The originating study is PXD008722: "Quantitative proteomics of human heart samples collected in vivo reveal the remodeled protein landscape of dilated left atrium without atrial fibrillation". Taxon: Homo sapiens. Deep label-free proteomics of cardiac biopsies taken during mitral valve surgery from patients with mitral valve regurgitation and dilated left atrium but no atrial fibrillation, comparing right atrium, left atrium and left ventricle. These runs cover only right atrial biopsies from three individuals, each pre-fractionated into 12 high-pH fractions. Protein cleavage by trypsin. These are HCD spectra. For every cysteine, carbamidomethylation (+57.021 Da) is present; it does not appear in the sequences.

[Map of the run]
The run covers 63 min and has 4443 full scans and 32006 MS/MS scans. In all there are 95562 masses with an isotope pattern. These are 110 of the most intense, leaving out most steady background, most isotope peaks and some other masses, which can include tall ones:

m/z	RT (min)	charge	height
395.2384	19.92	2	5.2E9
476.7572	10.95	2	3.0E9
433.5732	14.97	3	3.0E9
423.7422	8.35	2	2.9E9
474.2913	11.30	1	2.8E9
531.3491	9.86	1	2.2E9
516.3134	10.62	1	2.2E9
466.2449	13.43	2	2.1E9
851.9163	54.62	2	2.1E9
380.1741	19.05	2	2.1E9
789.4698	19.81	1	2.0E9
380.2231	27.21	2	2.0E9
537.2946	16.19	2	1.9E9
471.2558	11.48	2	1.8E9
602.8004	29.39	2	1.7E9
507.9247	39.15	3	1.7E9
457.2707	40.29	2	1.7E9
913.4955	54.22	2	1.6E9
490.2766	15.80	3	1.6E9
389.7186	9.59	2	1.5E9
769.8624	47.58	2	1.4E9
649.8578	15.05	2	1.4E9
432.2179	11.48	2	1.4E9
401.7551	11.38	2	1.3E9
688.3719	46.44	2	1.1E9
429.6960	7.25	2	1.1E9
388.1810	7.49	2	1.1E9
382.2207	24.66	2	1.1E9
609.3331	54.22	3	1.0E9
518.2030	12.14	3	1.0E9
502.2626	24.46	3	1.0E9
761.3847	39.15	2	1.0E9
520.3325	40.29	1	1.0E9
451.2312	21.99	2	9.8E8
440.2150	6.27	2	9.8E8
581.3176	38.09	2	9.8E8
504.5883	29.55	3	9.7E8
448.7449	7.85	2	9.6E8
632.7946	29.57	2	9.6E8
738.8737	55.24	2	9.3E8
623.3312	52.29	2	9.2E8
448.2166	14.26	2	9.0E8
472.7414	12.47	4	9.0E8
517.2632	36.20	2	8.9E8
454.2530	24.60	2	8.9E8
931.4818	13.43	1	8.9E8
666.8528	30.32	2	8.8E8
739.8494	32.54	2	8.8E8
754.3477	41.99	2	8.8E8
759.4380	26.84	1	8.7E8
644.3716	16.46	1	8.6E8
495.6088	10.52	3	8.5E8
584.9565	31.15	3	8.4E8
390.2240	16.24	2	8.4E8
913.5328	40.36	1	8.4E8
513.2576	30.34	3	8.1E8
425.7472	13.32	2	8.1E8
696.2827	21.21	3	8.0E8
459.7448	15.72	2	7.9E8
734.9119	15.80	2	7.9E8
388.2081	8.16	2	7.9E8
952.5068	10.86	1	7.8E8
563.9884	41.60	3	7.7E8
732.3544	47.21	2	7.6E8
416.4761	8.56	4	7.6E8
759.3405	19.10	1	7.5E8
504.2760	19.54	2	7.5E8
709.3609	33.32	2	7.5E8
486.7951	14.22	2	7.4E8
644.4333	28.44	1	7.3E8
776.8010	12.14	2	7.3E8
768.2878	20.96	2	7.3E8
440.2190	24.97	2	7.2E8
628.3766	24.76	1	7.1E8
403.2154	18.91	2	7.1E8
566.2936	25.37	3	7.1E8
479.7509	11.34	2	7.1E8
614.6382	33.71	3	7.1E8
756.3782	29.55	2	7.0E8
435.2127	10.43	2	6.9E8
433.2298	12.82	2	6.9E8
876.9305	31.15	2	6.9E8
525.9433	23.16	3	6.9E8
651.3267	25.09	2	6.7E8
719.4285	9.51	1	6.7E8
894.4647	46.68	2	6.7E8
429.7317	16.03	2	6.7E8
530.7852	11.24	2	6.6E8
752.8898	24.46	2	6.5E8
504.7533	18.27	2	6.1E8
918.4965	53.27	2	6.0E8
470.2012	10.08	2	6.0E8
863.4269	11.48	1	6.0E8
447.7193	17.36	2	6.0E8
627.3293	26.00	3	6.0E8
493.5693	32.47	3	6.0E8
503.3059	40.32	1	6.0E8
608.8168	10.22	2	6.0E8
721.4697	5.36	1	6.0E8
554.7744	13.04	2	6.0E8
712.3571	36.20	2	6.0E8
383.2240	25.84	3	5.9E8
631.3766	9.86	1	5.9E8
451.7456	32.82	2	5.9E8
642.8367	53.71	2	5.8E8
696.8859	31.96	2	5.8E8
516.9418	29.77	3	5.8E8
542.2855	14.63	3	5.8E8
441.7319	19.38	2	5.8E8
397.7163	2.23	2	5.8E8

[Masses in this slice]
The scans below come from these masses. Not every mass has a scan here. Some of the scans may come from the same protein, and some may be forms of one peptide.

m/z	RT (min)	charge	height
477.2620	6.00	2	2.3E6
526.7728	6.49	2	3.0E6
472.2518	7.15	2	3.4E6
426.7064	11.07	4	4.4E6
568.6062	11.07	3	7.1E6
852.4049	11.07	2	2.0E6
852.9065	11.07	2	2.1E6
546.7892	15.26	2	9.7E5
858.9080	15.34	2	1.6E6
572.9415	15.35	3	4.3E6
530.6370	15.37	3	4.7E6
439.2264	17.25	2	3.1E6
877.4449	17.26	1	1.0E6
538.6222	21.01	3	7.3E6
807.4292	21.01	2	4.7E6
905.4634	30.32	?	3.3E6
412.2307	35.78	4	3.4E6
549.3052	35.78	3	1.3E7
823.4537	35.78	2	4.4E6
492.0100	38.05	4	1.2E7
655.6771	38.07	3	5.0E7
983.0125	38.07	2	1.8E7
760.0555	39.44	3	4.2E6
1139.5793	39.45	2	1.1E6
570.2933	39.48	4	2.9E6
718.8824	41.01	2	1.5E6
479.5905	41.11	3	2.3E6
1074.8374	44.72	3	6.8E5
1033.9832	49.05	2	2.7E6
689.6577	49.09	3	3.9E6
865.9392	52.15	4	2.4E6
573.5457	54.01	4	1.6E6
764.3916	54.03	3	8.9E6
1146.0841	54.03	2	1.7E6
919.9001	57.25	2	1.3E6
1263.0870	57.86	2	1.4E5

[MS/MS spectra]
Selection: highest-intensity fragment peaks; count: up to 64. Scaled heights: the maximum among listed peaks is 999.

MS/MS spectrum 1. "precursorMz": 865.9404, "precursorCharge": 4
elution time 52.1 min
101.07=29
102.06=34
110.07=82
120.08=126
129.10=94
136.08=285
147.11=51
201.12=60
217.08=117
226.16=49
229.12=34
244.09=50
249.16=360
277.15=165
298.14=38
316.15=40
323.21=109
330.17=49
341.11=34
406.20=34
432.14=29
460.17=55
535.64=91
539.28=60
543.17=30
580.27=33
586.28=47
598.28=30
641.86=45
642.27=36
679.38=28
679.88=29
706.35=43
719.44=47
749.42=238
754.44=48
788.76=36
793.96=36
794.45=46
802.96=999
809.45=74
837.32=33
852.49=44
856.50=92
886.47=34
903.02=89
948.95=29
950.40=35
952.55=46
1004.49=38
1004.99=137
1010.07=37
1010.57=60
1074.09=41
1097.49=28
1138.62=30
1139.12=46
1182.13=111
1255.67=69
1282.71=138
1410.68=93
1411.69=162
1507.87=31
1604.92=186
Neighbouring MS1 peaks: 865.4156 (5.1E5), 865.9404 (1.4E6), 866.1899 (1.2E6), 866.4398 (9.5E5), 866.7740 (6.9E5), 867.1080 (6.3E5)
Ranking:
1. YLEDNSDLFSEQDVTVPPKPVSLHPLYQTK picked at isotope +1	confident
Interpreted peaks:
147.11,y1
539.28,y4
749.42,y6
886.47,y7
1282.71,y11
641.86,y11^2+
1507.87,y13
754.44,y13^2+
1604.92,y14
802.96,y14^2+
535.64,y14^3+
852.49,y15^2+
903.02,y16^2+
952.55,y17^2+
1010.07,y18^2+
1074.09,y19^2+
1138.62,y20^2+
1182.13,y21^2+
1255.67,y22^2+
277.15,b2
406.20,b3
837.32,b7
950.40,b8
1097.49,b9
129.10,y1-H2O
793.96,y14-H2O^2+
794.45,y14-NH3^2+
249.16,a2
201.12,int VT
217.08,int SE
226.16,int PK
229.12,int DL
244.09,int QD
298.14,int SDL-H2O
316.15,int SDL
323.21,int PPK
432.14,int DNSD
460.17,int SEQD
101.07,Q immonium
102.06,E immonium
110.07,H immonium
120.08,F immonium
136.08,Y immonium
1010.57,y18^2+ 13C
1139.12,y20^2+ 13C

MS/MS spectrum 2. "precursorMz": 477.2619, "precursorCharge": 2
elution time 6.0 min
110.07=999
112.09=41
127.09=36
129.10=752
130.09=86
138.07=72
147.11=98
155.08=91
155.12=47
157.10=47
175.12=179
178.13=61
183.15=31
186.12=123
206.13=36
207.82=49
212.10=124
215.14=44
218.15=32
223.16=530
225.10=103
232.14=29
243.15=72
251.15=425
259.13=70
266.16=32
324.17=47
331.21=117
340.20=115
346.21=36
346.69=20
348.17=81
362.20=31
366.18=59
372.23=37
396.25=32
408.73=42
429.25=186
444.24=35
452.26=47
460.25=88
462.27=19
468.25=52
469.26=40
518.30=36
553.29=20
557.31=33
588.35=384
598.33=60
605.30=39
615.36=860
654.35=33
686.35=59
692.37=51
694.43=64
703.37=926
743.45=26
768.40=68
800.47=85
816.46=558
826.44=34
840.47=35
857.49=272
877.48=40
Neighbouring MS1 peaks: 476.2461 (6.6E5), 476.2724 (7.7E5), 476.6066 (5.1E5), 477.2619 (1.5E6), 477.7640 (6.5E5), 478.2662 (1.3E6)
Ranking:
1. HLDKEVGR	confident
Interpreted peaks:
175.12,y1
232.14,y2
331.21,y3
460.25,y4
588.35,y5
703.37,y6
816.46,y7
408.73,y7^2+
251.15,b2
366.18,b3
686.35,y6-NH3
348.17,b3-H2O
605.30,b5-H2O
223.16,a2
468.25,p-H2O^2+
129.10,int VG-CO
157.10,int VG
110.07,H immonium
112.09,R-NH3 immonium

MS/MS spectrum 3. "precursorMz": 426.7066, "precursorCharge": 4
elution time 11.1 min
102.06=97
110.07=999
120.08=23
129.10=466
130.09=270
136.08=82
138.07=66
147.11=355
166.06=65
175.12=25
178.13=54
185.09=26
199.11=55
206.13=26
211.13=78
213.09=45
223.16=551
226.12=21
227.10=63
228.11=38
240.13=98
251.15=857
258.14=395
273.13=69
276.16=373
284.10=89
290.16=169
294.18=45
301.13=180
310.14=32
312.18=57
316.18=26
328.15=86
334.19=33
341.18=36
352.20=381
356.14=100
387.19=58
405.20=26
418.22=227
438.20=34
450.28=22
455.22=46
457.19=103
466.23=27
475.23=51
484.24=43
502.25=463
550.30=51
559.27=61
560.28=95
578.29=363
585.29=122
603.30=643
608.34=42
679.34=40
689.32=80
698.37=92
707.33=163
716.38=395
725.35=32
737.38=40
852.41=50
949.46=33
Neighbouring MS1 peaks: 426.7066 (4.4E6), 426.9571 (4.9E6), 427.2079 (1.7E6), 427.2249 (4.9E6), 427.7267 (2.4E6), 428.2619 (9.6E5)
Ranking:
1. YHPDKNPDEGEKFK	confident
Interpreted peaks:
147.11,y1
294.18,y2
608.34,y5
737.38,y6
949.46,y8
475.23,y8^2+
301.13,b2
852.41,b7
129.10,y1-H2O
130.09,y1-NH3
466.23,y8-H2O^2+
273.13,a2
341.18,int PDK
455.22,int PDKN
102.06,E immonium
110.07,H immonium
120.08,F immonium
136.08,Y immonium

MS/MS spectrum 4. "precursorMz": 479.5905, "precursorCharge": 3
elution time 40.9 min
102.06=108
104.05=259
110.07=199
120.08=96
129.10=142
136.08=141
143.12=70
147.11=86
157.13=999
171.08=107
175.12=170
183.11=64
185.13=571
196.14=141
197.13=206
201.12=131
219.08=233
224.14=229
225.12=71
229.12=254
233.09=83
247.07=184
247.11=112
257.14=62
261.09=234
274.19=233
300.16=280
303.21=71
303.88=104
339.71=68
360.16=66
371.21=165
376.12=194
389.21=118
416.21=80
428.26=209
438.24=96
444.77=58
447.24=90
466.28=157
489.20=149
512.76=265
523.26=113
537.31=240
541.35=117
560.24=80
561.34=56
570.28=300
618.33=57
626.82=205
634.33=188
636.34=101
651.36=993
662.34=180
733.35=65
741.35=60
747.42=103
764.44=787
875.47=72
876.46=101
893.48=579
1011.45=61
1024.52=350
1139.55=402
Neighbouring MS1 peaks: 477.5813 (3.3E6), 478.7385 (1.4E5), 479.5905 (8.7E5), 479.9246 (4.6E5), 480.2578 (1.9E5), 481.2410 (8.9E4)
Ranking:
1. LALDMEINAYRK	confident
Interpreted peaks:
147.11,y1
303.21,y2
466.28,y3
537.31,y4
651.36,y5
764.44,y6
893.48,y7
447.24,y7^2+
1024.52,y8
512.76,y8^2+
1139.55,y9
570.28,y9^2+
626.82,y10^2+
662.34,y11^2+
185.13,b2
129.10,y1-H2O
634.33,y5-NH3
747.42,y6-NH3
875.47,y7-H2O
876.46,y7-NH3
438.24,y7-H2O^2+
157.13,a2
201.12,int LD-CO
219.08,int DM-CO
229.12,int LD
233.09,int ME-CO
247.07,int DM
261.09,int ME
300.16,int ALD
360.16,int LDM
376.12,int DME
489.20,int LDME
102.06,E immonium
104.05,M immonium
136.08,Y immonium

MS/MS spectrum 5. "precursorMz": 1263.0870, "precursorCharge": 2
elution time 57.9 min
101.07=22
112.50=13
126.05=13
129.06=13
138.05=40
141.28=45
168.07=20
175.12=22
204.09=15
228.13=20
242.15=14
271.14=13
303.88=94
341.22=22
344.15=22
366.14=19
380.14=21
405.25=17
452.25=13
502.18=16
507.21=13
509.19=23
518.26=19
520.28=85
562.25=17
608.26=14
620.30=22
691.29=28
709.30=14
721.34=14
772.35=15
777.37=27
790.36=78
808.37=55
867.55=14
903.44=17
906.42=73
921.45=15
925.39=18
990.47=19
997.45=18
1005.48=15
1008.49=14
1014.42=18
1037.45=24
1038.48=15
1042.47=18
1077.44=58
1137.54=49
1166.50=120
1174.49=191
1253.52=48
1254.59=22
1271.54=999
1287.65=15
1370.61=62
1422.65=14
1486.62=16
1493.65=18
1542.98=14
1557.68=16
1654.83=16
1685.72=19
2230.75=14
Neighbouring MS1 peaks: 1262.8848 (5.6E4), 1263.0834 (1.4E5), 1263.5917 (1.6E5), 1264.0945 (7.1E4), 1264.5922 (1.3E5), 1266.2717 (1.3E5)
Ranking:
1. SLTYDEVISFVPPPLDQEEMES	fairly confident
Interpreted peaks:
1077.44,y9
1174.49,y10
1271.54,y11
1370.61,y12
709.30,b6
808.37,b7
921.45,b8
1008.49,b9
1253.52,y11-H2O
562.25,b5-H2O
691.29,b6-H2O
790.36,b7-H2O
903.44,b8-H2O
990.47,b9-H2O
1137.54,b10-H2O
344.15,int DEV
380.14,int TYD
405.25,int PPPL
502.18,int DQEE
507.21,int YDEV
509.19,int TYDE
520.28,int PPPLD
101.07,Q immonium

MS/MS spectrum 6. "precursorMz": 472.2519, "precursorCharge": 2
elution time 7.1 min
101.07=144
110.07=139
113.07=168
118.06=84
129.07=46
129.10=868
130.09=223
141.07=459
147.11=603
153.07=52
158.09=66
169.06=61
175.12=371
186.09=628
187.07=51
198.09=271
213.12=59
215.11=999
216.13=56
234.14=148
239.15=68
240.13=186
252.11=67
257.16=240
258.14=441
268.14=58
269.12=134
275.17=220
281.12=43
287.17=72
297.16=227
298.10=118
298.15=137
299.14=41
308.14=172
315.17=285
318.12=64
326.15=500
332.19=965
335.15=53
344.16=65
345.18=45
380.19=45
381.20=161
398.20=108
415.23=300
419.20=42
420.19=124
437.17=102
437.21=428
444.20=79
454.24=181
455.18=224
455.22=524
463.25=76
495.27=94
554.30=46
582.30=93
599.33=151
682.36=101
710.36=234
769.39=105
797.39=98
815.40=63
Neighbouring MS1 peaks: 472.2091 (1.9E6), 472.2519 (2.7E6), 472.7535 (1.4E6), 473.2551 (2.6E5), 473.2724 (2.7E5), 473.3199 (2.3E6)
Ranking:
1. [Gln->pyro-Glu]-QRLNSQSK	fairly confident
Interpreted peaks:
147.11,y1
234.14,y2
268.14,b2
495.27,b4
582.30,b5
710.36,b6
797.39,b7
129.10,y1-H2O
130.09,y1-NH3
216.13,y2-H2O
345.18,y3-NH3
554.30,a5
682.36,a6
769.39,a7
463.25,p-H2O^2+
101.07,Q immonium

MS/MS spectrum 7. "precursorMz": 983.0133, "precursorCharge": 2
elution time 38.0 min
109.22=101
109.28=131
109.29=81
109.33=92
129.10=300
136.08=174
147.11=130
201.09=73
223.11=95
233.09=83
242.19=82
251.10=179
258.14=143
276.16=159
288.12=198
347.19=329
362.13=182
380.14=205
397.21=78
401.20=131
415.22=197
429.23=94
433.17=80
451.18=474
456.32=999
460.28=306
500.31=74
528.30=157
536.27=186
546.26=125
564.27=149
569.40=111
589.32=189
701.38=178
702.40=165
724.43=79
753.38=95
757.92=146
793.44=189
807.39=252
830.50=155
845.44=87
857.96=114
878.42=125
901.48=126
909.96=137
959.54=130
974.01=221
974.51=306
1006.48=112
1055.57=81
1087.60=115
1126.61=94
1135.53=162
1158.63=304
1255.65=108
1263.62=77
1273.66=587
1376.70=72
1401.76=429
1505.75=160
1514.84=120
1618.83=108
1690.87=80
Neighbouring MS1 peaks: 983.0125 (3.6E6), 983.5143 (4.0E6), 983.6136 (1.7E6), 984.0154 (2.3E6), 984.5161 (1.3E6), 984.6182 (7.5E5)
Ranking:
1. YSEALKDAQEKLELAEK	confident
Interpreted peaks:
147.11,y1
276.16,y2
347.19,y3
460.28,y4
589.32,y5
702.40,y6
830.50,y7
959.54,y8
1087.60,y9
1158.63,y10
1273.66,y11
1401.76,y12
701.38,y12^2+
1514.84,y13
757.92,y13^2+
793.44,y14^2+
857.96,y15^2+
901.48,y16^2+
251.10,b2
380.14,b3
451.18,b4
564.27,b5
807.39,b7
878.42,b8
1006.48,b9
1135.53,b10
1263.62,b11
1376.70,b12
1505.75,b13
753.38,b13^2+
1618.83,b14
845.44,b15^2+
909.96,b16^2+
129.10,y1-H2O
258.14,y2-H2O
1255.65,y11-H2O
233.09,b2-H2O
362.13,b3-H2O
433.17,b4-H2O
546.26,b5-H2O
223.11,a2
536.27,a5
974.01,p-H2O^2+
974.51,p-NH3^2+
201.09,int EA
242.19,int LK
288.12,int SEA
401.20,int SEAL
136.08,Y immonium

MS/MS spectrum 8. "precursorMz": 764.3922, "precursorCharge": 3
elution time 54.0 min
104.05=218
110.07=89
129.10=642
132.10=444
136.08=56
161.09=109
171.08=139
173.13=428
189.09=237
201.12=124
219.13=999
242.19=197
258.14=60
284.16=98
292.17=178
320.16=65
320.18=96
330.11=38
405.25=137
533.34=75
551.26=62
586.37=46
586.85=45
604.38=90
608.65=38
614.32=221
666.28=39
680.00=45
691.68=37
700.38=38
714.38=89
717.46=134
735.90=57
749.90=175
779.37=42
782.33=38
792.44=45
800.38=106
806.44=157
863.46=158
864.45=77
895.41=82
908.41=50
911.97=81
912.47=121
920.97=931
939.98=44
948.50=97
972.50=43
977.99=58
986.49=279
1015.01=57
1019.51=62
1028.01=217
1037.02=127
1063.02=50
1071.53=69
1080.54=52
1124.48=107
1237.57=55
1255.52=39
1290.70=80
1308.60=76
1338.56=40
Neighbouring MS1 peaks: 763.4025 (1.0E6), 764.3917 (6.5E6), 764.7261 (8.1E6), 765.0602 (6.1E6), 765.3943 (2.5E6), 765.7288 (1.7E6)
Ranking:
1. LKYKAISEELDHALNDMTSI	confident
Interpreted peaks:
132.10,y1
219.13,y2
320.18,y3
242.19,b2
405.25,b3
533.34,b4
604.38,b5
717.46,b6
1290.70,b11
714.38,b12^2+
749.90,b13^2+
806.44,b14^2+
863.46,b15^2+
920.97,b16^2+
986.49,b17^2+
1037.02,b18^2+
1080.54,b19^2+
201.12,y2-H2O
586.37,b5-H2O
911.97,b16-H2O^2+
912.47,b16-NH3^2+
977.99,b17-NH3^2+
1028.01,b18-H2O^2+
1071.53,b19-H2O^2+
161.09,int TS-CO
171.08,int TS-H2O
189.09,int TS
292.17,int KY
104.05,M immonium
110.07,H immonium
136.08,Y immonium

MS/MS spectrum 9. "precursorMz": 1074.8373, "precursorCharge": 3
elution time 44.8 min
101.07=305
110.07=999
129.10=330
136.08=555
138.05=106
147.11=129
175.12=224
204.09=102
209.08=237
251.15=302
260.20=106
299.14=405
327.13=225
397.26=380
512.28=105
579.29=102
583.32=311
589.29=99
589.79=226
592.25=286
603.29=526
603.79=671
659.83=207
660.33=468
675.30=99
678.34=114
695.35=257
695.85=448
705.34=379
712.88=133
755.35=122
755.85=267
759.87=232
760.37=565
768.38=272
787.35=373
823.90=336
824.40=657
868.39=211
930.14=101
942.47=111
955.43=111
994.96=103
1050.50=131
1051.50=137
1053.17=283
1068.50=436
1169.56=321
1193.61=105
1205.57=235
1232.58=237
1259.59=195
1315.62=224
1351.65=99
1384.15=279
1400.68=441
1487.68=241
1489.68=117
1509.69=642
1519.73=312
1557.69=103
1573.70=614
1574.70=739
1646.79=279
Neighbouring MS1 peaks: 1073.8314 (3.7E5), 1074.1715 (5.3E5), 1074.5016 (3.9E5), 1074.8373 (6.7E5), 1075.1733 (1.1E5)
Ranking:
1. YYQHLYSIHLAEQPEDCTM[Oxidation]QLADHIK picked at isotope +3	confident
Interpreted peaks:
147.11,y1
260.20,y2
397.26,y3
512.28,y4
583.32,y5
1232.58,y10
1573.70,y13
787.35,y13^2+
327.13,b2
592.25,b4
705.34,b5
868.39,b6
955.43,b7
1068.50,b8
1205.57,b9
603.29,b9^2+
659.83,b10^2+
695.35,b11^2+
759.87,b12^2+
1646.79,b13
823.90,b13^2+
129.10,y1-H2O
1509.69,y13-CH4SO
755.35,y13-CH4SO^2+
1050.50,b8-H2O
299.14,a2
251.15,int HL
101.07,Q immonium
110.07,H immonium
136.08,Y immonium
603.79,b9^2+ 13C
660.33,b10^2+ 13C
695.85,b11^2+ 13C
755.85,y13-CH4SO^2+ 13C
760.37,b12^2+ 13C
824.40,b13^2+ 13C
1051.50,b8-H2O 13C
1574.70,y13 13C

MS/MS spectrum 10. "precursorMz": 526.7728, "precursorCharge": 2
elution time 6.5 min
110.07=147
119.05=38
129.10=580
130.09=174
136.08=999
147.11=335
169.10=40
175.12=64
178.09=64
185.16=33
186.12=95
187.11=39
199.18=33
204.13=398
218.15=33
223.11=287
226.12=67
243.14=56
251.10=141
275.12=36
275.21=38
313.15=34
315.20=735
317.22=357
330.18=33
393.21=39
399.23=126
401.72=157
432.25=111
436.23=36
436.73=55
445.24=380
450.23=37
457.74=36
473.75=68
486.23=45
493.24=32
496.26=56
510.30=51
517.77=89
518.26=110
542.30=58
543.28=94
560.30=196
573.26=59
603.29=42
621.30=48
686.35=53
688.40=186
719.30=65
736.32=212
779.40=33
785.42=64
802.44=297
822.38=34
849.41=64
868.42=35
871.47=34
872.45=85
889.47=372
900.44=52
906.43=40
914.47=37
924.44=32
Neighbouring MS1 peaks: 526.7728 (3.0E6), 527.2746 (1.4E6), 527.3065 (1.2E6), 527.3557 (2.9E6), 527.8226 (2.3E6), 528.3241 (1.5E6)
Ranking:
1. YSNKQDLGK	confident
Interpreted peaks:
147.11,y1
204.13,y2
317.22,y3
432.25,y4
560.30,y5
688.40,y6
802.44,y7
401.72,y7^2+
889.47,y8
445.24,y8^2+
251.10,b2
493.24,b4
621.30,b5
736.32,b6
849.41,b7
906.43,b8
129.10,y1-H2O
130.09,y1-NH3
186.12,y2-H2O
187.11,y2-NH3
542.30,y5-H2O
543.28,y5-NH3
785.42,y7-NH3
393.21,y7-NH3^2+
871.47,y8-H2O
872.45,y8-NH3
436.23,y8-H2O^2+
436.73,y8-NH3^2+
603.29,b5-H2O
719.30,b6-NH3
223.11,a2
517.77,p-H2O^2+
518.26,p-NH3^2+
243.14,int NK
330.18,int SNK
486.23,int NKQD
136.08,Y immonium

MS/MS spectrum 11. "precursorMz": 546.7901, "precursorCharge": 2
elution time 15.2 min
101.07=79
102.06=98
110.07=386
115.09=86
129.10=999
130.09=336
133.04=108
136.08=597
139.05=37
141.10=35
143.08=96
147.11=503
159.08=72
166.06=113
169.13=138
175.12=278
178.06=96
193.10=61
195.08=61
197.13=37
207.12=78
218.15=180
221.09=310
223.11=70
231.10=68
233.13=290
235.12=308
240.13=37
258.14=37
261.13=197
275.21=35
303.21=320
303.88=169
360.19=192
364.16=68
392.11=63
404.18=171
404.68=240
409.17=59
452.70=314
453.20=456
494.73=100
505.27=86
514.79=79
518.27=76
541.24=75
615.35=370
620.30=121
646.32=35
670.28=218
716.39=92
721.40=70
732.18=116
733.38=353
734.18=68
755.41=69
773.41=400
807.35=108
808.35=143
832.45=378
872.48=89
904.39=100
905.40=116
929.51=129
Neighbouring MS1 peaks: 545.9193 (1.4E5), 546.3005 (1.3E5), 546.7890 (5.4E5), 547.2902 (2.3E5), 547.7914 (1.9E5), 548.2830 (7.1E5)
Ranking:
1. M[Oxidation]LVLDSDKR	confident
Interpreted peaks:
175.12,y1
303.21,y2
505.27,y4
620.30,y5
733.38,y6
832.45,y7
261.13,b2
360.19,b3
197.13,b2-CH4SO
233.13,a2
514.79,p-CH4SO^2+

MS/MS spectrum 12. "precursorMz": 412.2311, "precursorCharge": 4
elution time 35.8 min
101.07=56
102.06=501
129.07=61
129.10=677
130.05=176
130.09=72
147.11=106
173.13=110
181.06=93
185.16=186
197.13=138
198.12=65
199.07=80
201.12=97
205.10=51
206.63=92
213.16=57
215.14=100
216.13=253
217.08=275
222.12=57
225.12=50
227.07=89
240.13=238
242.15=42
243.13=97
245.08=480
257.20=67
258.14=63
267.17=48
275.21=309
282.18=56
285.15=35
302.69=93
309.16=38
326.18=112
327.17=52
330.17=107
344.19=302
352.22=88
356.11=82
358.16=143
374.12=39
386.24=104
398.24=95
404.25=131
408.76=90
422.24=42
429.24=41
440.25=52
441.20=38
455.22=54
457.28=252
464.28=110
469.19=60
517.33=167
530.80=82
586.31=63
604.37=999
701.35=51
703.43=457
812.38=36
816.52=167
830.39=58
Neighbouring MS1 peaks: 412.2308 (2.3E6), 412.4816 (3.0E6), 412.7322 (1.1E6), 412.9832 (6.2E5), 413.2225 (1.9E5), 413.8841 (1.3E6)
Ranking:
1. SKQLEDELVSLQ[Deamidated]KK	confident
Interpreted peaks:
147.11,y1
275.21,y2
404.25,y3
517.33,y4
604.37,y5
302.69,y5^2+
703.43,y6
352.22,y6^2+
816.52,y7
408.76,y7^2+
530.80,y9^2+
216.13,b2
344.19,b3
457.28,b4
701.35,b6
830.39,b7
129.10,y1-H2O
130.09,y1-NH3
257.20,y2-H2O
386.24,y3-H2O
464.28,y8-H2O^2+
198.12,b2-H2O
326.18,b3-H2O
327.17,b3-NH3
440.25,b4-NH3
812.38,b7-H2O
173.13,int SL-CO
185.16,int LV-CO
201.12,int SL
213.16,int LV
217.08,int ED-CO
225.12,int LE-H2O
227.07,int ED-H2O
242.15,int QL
243.13,int LE
245.08,int ED
258.14,int Q[Deamidated]K
330.17,int SLQ[Deamidated]
356.11,int EDE-H2O
358.16,int LED
374.12,int EDE
429.24,int ELVS
101.07,Q immonium
102.06,E immonium

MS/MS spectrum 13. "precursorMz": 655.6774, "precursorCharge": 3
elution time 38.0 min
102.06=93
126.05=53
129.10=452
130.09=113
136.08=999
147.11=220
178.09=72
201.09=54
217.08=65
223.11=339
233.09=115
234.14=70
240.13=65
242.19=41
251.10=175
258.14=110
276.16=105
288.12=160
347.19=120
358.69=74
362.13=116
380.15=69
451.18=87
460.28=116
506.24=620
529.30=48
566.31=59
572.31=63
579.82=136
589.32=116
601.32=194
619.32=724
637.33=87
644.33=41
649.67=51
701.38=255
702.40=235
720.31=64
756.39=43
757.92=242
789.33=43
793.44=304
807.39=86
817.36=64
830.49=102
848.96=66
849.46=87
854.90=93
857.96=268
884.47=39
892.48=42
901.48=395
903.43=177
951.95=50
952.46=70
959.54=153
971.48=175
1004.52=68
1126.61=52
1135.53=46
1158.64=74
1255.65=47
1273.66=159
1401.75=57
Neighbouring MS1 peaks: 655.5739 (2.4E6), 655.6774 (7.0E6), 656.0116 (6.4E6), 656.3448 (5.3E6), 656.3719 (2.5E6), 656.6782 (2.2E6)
Same neutral mass as scan 7, in a different charge state and at about the same time. Shared peaks include that scan's y10, y11, y12, y12^2+, y13^2+, y14^2+, y15^2+ and y16^2+.
Ranking:
1. YSEALKDAQEKLELAEK	confident
Interpreted peaks:
147.11,y1
276.16,y2
347.19,y3
460.28,y4
589.32,y5
702.40,y6
830.49,y7
959.54,y8
1158.64,y10
579.82,y10^2+
1273.66,y11
637.33,y11^2+
1401.75,y12
701.38,y12^2+
757.92,y13^2+
793.44,y14^2+
529.30,y14^3+
857.96,y15^2+
572.31,y15^3+
901.48,y16^2+
601.32,y16^3+
251.10,b2
380.15,b3
451.18,b4
807.39,b7
1135.53,b10
129.10,y1-H2O
130.09,y1-NH3
258.14,y2-H2O
1255.65,y11-H2O
848.96,y15-H2O^2+
892.48,y16-H2O^2+
233.09,b2-H2O
362.13,b3-H2O
223.11,a2
649.67,p-H2O^3+
201.09,int EA
217.08,int SE
242.19,int LK
288.12,int SEA
102.06,E immonium
136.08,Y immonium
849.46,y15-H2O^2+ 13C

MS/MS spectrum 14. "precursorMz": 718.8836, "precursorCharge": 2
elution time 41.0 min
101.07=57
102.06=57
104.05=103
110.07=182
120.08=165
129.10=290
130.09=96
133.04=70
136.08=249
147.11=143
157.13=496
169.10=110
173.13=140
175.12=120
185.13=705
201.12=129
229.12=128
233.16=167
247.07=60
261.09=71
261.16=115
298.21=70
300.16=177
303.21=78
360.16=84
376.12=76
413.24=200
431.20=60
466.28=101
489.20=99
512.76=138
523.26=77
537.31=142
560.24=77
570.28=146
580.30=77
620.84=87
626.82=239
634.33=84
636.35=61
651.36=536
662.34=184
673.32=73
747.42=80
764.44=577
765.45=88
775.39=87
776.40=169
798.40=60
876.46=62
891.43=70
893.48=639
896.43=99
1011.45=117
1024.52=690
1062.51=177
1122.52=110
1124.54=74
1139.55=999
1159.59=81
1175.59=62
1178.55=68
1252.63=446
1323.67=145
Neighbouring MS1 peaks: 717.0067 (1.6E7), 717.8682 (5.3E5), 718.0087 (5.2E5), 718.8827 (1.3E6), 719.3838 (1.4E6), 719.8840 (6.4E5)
The same neutral mass as scan 4, at another charge and at about the same time. The peaks in common include that scan's y6, y7, y8, y8^2+, y9, y9^2+, y10^2+ and y11^2+.
Ranking:
1. LALDMEINAYRK	confident
Interpreted peaks:
147.11,y1
303.21,y2
466.28,y3
537.31,y4
651.36,y5
764.44,y6
893.48,y7
1024.52,y8
512.76,y8^2+
1139.55,y9
570.28,y9^2+
1252.63,y10
626.82,y10^2+
1323.67,y11
662.34,y11^2+
185.13,b2
298.21,b3
413.24,b4
673.32,b6
129.10,y1-H2O
130.09,y1-NH3
634.33,y5-NH3
747.42,y6-NH3
876.46,y7-NH3
1122.52,y9-NH3
157.13,a2
201.12,int LD-CO
229.12,int LD
247.07,int DM
261.09,int ME
300.16,int ALD
360.16,int LDM
376.12,int DME
431.20,int ALDM
489.20,int LDME
102.06,E immonium
104.05,M immonium
136.08,Y immonium

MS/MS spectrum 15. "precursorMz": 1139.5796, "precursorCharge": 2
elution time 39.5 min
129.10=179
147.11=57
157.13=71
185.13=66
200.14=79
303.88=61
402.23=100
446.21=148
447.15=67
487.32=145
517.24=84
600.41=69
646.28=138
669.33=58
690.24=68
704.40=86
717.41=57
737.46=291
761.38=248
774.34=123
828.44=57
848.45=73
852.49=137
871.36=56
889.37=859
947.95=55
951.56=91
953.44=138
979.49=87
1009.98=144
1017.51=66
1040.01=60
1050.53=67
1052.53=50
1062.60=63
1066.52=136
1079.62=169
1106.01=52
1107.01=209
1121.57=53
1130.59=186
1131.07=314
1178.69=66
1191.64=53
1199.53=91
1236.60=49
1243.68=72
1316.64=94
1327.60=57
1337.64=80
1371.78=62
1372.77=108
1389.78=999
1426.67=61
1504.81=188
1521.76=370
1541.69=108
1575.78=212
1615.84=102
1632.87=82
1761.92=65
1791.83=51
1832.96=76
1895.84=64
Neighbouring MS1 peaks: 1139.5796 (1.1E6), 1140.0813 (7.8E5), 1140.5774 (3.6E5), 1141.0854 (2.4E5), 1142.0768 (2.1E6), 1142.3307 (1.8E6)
Ranking:
1. AKMDAEQDPNVQVDHLNLLK	confident
Interpreted peaks:
147.11,y1
487.32,y4
600.41,y5
737.46,y6
852.49,y7
951.56,y8
1079.62,y9
1178.69,y10
1389.78,y12
1504.81,y13
1632.87,y14
1761.92,y15
1832.96,y16
1040.01,y18^2+
200.14,b2
446.21,b4
517.24,b5
646.28,b6
774.34,b7
889.37,b8
1199.53,b11
1327.60,b12
1426.67,b13
1541.69,b14
1791.83,b16
953.44,b17^2+
1009.98,b18^2+
1066.52,b19^2+
129.10,y1-H2O
1062.60,y9-NH3
1371.78,y12-H2O
1372.77,y12-NH3
1615.84,y14-NH3
871.36,b8-H2O
1131.07,p-NH3^2+
447.15,int MDAE

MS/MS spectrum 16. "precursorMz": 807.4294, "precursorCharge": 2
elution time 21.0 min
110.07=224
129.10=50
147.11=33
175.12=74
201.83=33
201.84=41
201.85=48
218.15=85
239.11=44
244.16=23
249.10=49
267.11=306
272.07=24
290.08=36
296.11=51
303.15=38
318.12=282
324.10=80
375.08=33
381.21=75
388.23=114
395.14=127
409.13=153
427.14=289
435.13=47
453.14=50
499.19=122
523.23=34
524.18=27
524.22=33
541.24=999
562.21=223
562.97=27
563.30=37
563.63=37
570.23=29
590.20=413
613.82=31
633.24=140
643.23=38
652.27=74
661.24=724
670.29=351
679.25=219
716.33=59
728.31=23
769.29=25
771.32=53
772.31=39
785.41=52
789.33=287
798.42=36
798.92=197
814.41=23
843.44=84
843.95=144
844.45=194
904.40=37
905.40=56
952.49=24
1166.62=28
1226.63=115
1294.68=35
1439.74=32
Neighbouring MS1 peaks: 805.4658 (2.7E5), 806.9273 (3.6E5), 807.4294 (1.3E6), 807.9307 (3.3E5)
Ranking:
1. YRQLTAHLQDVNR	fairly confident
Interpreted peaks:
175.12,y1
388.23,y3
952.49,y8
1166.62,y10
1294.68,y11
1226.63,b10
613.82,b10^2+
1439.74,b12
303.15,b2-NH3
798.42,p-H2O^2+
798.92,p-NH3^2+
110.07,H immonium

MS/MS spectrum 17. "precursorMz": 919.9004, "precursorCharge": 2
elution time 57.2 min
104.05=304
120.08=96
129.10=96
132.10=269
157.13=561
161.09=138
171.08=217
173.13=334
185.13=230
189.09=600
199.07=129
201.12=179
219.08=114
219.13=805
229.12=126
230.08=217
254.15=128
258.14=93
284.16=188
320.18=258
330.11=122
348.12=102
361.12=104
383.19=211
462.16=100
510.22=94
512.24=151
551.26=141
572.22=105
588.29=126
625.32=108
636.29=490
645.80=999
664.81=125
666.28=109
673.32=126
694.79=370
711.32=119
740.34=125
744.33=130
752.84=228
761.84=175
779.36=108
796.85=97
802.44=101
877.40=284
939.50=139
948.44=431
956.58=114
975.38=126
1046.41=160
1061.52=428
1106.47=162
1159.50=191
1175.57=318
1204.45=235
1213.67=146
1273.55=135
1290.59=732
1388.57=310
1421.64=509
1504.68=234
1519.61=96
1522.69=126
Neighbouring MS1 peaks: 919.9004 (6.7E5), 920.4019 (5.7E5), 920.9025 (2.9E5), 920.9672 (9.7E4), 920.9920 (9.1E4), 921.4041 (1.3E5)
Compared with scan 8, this peptide measures about 452.37 Da lighter. Recurring here: scan 8's y1, y2 and y3. Shifted by that mass, divided by the ion's charge: scan 8's b16^2+ to 694.79 (b12^2+ here).
Ranking:
1. AIS[Phospho]EELDHALNDMTSI	fairly confident
Interpreted peaks:
132.10,y1
219.13,y2
320.18,y3
744.33,y13^2+
185.13,b2
975.38,b8
1046.41,b9
1159.50,b10
1273.55,b11
1388.57,b12
694.79,b12^2+
1519.61,b13
201.12,y2-H2O
254.15,b3-H3PO4
383.19,b4-H3PO4
512.24,b5-H3PO4
625.32,b6-H3PO4
740.34,b7-H3PO4
877.40,b8-H3PO4
948.44,b9-H3PO4
1061.52,b10-H3PO4
1175.57,b11-H3PO4
588.29,b11-H3PO4^2+
1290.59,b12-H3PO4
645.80,b12-H3PO4^2+
1421.64,b13-H3PO4
711.32,b13-H3PO4^2+
1522.69,b14-H3PO4
761.84,b14-H3PO4^2+
157.13,a2
161.09,int TS-CO
171.08,int TS-H2O
189.09,int TS
229.12,int LD
230.08,int ND
330.11,int DMT-H2O
348.12,int DMT
361.12,int NDM
462.16,int NDMT
104.05,M immonium

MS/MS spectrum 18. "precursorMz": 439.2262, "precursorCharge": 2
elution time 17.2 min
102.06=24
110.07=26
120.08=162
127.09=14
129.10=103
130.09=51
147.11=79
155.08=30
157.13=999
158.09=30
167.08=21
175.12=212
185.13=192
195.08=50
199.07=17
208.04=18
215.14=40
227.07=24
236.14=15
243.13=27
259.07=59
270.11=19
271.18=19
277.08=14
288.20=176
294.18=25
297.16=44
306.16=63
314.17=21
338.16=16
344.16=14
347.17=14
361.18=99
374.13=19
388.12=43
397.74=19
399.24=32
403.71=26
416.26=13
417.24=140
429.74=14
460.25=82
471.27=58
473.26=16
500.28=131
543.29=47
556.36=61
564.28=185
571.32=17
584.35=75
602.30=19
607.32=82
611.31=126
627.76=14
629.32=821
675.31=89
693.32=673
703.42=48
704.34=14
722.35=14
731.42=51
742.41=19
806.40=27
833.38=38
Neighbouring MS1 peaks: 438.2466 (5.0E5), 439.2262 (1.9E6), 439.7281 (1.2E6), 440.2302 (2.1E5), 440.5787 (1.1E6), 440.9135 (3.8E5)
Ranking:
1. AIEM[Oxidation]ELR	confident
Interpreted peaks:
175.12,y1
288.20,y2
417.24,y3
564.28,y4
693.32,y5
347.17,y5^2+
806.40,y6
403.71,y6^2+
185.13,b2
314.17,b3
158.09,y1-NH3
271.18,y2-NH3
399.24,y3-H2O
500.28,y4-CH4SO
629.32,y5-CH4SO
675.31,y5-H2O
338.16,y5-H2O^2+
742.41,y6-CH4SO
157.13,a2
215.14,int IE-CO
243.13,int IE
259.07,int EM[Oxidation]-H2O
277.08,int EM[Oxidation]
102.06,E immonium

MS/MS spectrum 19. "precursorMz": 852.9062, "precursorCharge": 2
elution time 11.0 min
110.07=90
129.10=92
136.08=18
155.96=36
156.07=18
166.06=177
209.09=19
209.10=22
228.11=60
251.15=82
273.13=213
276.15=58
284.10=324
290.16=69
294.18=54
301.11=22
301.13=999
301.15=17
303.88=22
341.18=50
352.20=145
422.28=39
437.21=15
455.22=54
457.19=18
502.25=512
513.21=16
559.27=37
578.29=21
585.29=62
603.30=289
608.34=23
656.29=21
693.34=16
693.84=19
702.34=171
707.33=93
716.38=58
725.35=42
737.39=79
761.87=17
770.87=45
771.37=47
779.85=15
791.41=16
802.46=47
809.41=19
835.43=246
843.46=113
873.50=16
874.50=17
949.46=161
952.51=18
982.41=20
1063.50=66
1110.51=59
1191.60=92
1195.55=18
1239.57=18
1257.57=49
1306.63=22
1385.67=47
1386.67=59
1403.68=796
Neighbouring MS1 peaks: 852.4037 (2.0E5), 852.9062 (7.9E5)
Ranking:
1. YHPDKNPDEGEKFK picked at isotope +1	confident
Interpreted peaks:
294.18,y2
422.28,y3
608.34,y5
737.39,y6
949.46,y8
1063.50,y9
1191.60,y10
1306.63,y11
1403.68,y12
702.34,y12^2+
770.87,y13^2+
301.13,b2
513.21,b4
129.10,y1-H2O
1385.67,y12-H2O
693.34,y12-H2O^2+
761.87,y13-H2O^2+
273.13,a2
341.18,int PDK
455.22,int PDKN
656.29,int PDEGEK
110.07,H immonium
136.08,Y immonium
693.84,y12-H2O^2+ 13C
771.37,y13^2+ 13C
1386.67,y12-H2O 13C

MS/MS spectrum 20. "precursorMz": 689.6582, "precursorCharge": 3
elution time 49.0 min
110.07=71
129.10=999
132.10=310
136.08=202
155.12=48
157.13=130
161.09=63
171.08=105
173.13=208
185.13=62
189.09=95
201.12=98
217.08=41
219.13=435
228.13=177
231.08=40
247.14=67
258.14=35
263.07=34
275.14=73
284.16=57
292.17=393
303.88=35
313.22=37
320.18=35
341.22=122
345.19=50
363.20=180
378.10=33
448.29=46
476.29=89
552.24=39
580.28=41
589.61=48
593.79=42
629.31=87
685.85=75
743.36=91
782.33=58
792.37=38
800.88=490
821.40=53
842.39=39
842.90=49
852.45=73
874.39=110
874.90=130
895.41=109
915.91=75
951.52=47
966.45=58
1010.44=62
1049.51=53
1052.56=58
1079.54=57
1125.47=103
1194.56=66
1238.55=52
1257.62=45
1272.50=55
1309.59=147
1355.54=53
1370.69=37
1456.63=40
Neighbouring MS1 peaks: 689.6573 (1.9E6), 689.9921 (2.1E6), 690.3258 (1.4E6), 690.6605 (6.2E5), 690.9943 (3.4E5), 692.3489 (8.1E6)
Relative to scan 8, the neutral mass is about 224.20 Da lighter. Shared peaks include that scan's y1, y2 and y3. Shifted by that mass, divided by the ion's charge: scan 8's b17^2+ to 874.39 (b15^2+ here).
Ranking:
1. YKAISEELDHALN[Deamidated]DM[Oxidation]TSI	confident
Interpreted peaks:
132.10,y1
219.13,y2
320.18,y3
292.17,b2
363.20,b3
476.29,b4
821.40,b7
1049.51,b9
593.79,b10^2+
1257.62,b11
629.31,b11^2+
1370.69,b12
685.85,b12^2+
743.36,b13^2+
800.88,b14^2+
874.39,b15^2+
201.12,y2-H2O
275.14,b2-NH3
345.19,b3-H2O
792.37,b14-NH3^2+
915.91,b16-H2O^2+
448.29,a4
157.13,int AI-CO
161.09,int TS-CO
171.08,int TS-H2O
185.13,int AI
189.09,int TS
217.08,int SE
263.07,int DM[Oxidation]
313.22,int KAI
378.10,int N[Deamidated]DM[Oxidation]
110.07,H immonium
136.08,Y immonium
874.90,b15^2+ 13C

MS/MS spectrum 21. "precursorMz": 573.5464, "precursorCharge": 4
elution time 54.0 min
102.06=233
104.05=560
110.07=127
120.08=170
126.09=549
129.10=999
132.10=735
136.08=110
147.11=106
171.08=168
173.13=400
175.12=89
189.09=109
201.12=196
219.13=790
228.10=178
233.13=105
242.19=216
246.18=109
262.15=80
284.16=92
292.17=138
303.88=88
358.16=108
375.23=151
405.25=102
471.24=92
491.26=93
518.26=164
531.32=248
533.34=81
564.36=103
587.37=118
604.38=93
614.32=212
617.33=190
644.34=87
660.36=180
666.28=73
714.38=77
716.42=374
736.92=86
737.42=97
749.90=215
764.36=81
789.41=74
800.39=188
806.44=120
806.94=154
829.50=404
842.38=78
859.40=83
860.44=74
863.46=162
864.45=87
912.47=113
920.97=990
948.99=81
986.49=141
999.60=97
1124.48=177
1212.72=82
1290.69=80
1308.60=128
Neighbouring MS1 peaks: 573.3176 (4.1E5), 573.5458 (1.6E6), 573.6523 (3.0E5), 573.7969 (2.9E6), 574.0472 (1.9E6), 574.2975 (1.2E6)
The same neutral mass as scan 8, at another charge and at about the same time. Recurring here: scan 8's b12^2+, b13^2+, b14^2+, b15^2+, b16^2+, b17^2+, y1 and y2.
Ranking:
1. LKYKAISEELDHALNDMTSI	confident
Interpreted peaks:
132.10,y1
219.13,y2
242.19,b2
405.25,b3
533.34,b4
604.38,b5
1290.69,b11
714.38,b12^2+
749.90,b13^2+
806.44,b14^2+
863.46,b15^2+
920.97,b16^2+
614.32,b16^3+
986.49,b17^2+
201.12,y2-H2O
912.47,b16-NH3^2+
171.08,int TS-H2O
189.09,int TS
292.17,int KY
358.16,int ELD
102.06,E immonium
104.05,M immonium
110.07,H immonium
136.08,Y immonium
806.94,b14^2+ 13C

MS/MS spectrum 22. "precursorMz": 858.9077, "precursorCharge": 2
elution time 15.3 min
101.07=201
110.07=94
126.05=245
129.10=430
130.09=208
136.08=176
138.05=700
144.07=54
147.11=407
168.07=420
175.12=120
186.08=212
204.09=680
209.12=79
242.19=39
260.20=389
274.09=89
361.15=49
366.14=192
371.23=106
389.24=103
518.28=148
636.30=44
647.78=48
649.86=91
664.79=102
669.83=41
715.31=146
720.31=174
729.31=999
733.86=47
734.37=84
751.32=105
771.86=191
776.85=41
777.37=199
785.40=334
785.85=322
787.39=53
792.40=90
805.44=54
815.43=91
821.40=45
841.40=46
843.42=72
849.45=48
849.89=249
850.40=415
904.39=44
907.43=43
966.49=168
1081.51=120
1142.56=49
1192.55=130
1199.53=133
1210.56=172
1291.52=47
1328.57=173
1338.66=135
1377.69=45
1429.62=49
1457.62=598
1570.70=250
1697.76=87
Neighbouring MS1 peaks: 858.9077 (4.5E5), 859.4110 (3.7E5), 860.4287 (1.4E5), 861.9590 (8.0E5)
Ranking:
1. YSQKEDRYEEEIK	confident
Interpreted peaks:
147.11,y1
260.20,y2
389.24,y3
518.28,y4
966.49,y7
1081.51,y8
1210.56,y9
1338.66,y10
669.83,y10^2+
733.86,y11^2+
777.37,y12^2+
636.30,b5
751.32,b6
907.43,b7
1199.53,b9
1328.57,b10
664.79,b10^2+
1457.62,b11
729.31,b11^2+
1570.70,b12
785.85,b12^2+
129.10,y1-H2O
130.09,y1-NH3
242.19,y2-H2O
371.23,y3-H2O
1192.55,y9-H2O
361.15,b3-H2O
720.31,b11-H2O^2+
776.85,b12-H2O^2+
1429.62,a11
849.89,p-H2O^2+
850.40,p-NH3^2+
101.07,Q immonium
136.08,Y immonium

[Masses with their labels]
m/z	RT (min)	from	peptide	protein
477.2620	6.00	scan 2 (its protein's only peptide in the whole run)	HLDKEVGR	FRY (or a close relative) (rests on one peptide)
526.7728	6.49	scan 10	YSNKQDLGK	COL6A6
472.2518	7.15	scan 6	[Gln->pyro-Glu]-QRLNSQSK	DCTN1
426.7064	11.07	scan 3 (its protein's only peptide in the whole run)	YHPDKNPDEGEKFK	DNAJA4 (rests on one peptide)
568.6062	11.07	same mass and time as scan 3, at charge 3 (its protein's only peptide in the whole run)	YHPDKNPDEGEKFK	DNAJA4 (rests on one peptide)
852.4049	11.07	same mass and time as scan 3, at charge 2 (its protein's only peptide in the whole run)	YHPDKNPDEGEKFK	DNAJA4 (rests on one peptide)
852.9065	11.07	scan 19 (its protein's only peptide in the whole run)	YHPDKNPDEGEKFK picked at isotope +1	DNAJA4 (rests on one peptide)
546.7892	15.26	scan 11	M[Oxidation]LVLDSDKR	MAPK14
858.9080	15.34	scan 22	YSQKEDRYEEEIK	TPM1
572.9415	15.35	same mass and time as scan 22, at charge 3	YSQKEDRYEEEIK	TPM1
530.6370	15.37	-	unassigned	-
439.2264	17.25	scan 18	AIEM[Oxidation]ELR	DCTN1
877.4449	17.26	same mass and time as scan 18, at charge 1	AIEM[Oxidation]ELR	DCTN1
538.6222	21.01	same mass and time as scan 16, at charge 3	YRQLTAHLQDVNR	DCTN1
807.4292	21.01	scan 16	YRQLTAHLQDVNR	DCTN1
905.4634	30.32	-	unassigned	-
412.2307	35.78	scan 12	SKQLEDELVSLQ[Deamidated]KK	TPM1
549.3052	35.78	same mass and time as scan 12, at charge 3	SKQLEDELVSLQ[Deamidated]KK	TPM1
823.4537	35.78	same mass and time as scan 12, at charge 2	SKQLEDELVSLQ[Deamidated]KK	TPM1
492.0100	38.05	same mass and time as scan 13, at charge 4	YSEALKDAQEKLELAEK	TPM1 (or a close relative)
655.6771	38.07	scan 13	YSEALKDAQEKLELAEK	TPM1 (or a close relative)
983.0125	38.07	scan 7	YSEALKDAQEKLELAEK	TPM1 (or a close relative)
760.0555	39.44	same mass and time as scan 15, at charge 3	AKMDAEQDPNVQVDHLNLLK	NUCB1
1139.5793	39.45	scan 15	AKMDAEQDPNVQVDHLNLLK	NUCB1
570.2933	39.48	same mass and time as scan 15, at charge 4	AKMDAEQDPNVQVDHLNLLK	NUCB1
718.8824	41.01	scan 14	LALDMEINAYRK	LMNB2
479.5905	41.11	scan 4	LALDMEINAYRK	LMNB2
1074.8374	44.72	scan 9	YYQHLYSIHLAEQPEDCTM[Oxidation]QLADHIK picked at isotope +3	DCTN1
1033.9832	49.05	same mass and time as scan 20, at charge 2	YKAISEELDHALN[Deamidated]DM[Oxidation]TSI	TPM1 (or a close relative)
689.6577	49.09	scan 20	YKAISEELDHALN[Deamidated]DM[Oxidation]TSI	TPM1 (or a close relative)
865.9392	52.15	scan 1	YLEDNSDLFSEQDVTVPPKPVSLHPLYQTK picked at isotope +1	MLIP
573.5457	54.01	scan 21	LKYKAISEELDHALNDMTSI	TPM1 (or a close relative)
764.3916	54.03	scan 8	LKYKAISEELDHALNDMTSI	TPM1 (or a close relative)
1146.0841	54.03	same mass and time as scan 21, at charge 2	LKYKAISEELDHALNDMTSI	TPM1 (or a close relative)
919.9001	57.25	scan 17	AIS[Phospho]EELDHALNDMTSI	TPM1 (or a close relative)
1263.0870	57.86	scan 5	SLTYDEVISFVPPPLDQEEMES	MAPK14

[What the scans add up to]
- Scans 5 and 11: 2 peptides of Mitogen-activated protein kinase 14 (MAPK14, Q16539). These scans cover residues 288-296 and 339-360 of its 360 residues.
- Scans 6, 9, 16 and 18: 4 peptides of Dynactin subunit 1 (DCTN1, Q14203). These scans cover residues 520-532, 568-574, 726-751 and 1035-1042 of its 1278 residues.
- Scans 7, 8, 12, 13, 17, 20, 21 and 22: 6 peptides of Tropomyosin alpha-1 chain (TPM1, P09493). These scans cover residues 36-49, 60-76, 214-226 and 265-284 of its 284 residues. 4 of the peptides could also come from a close relative.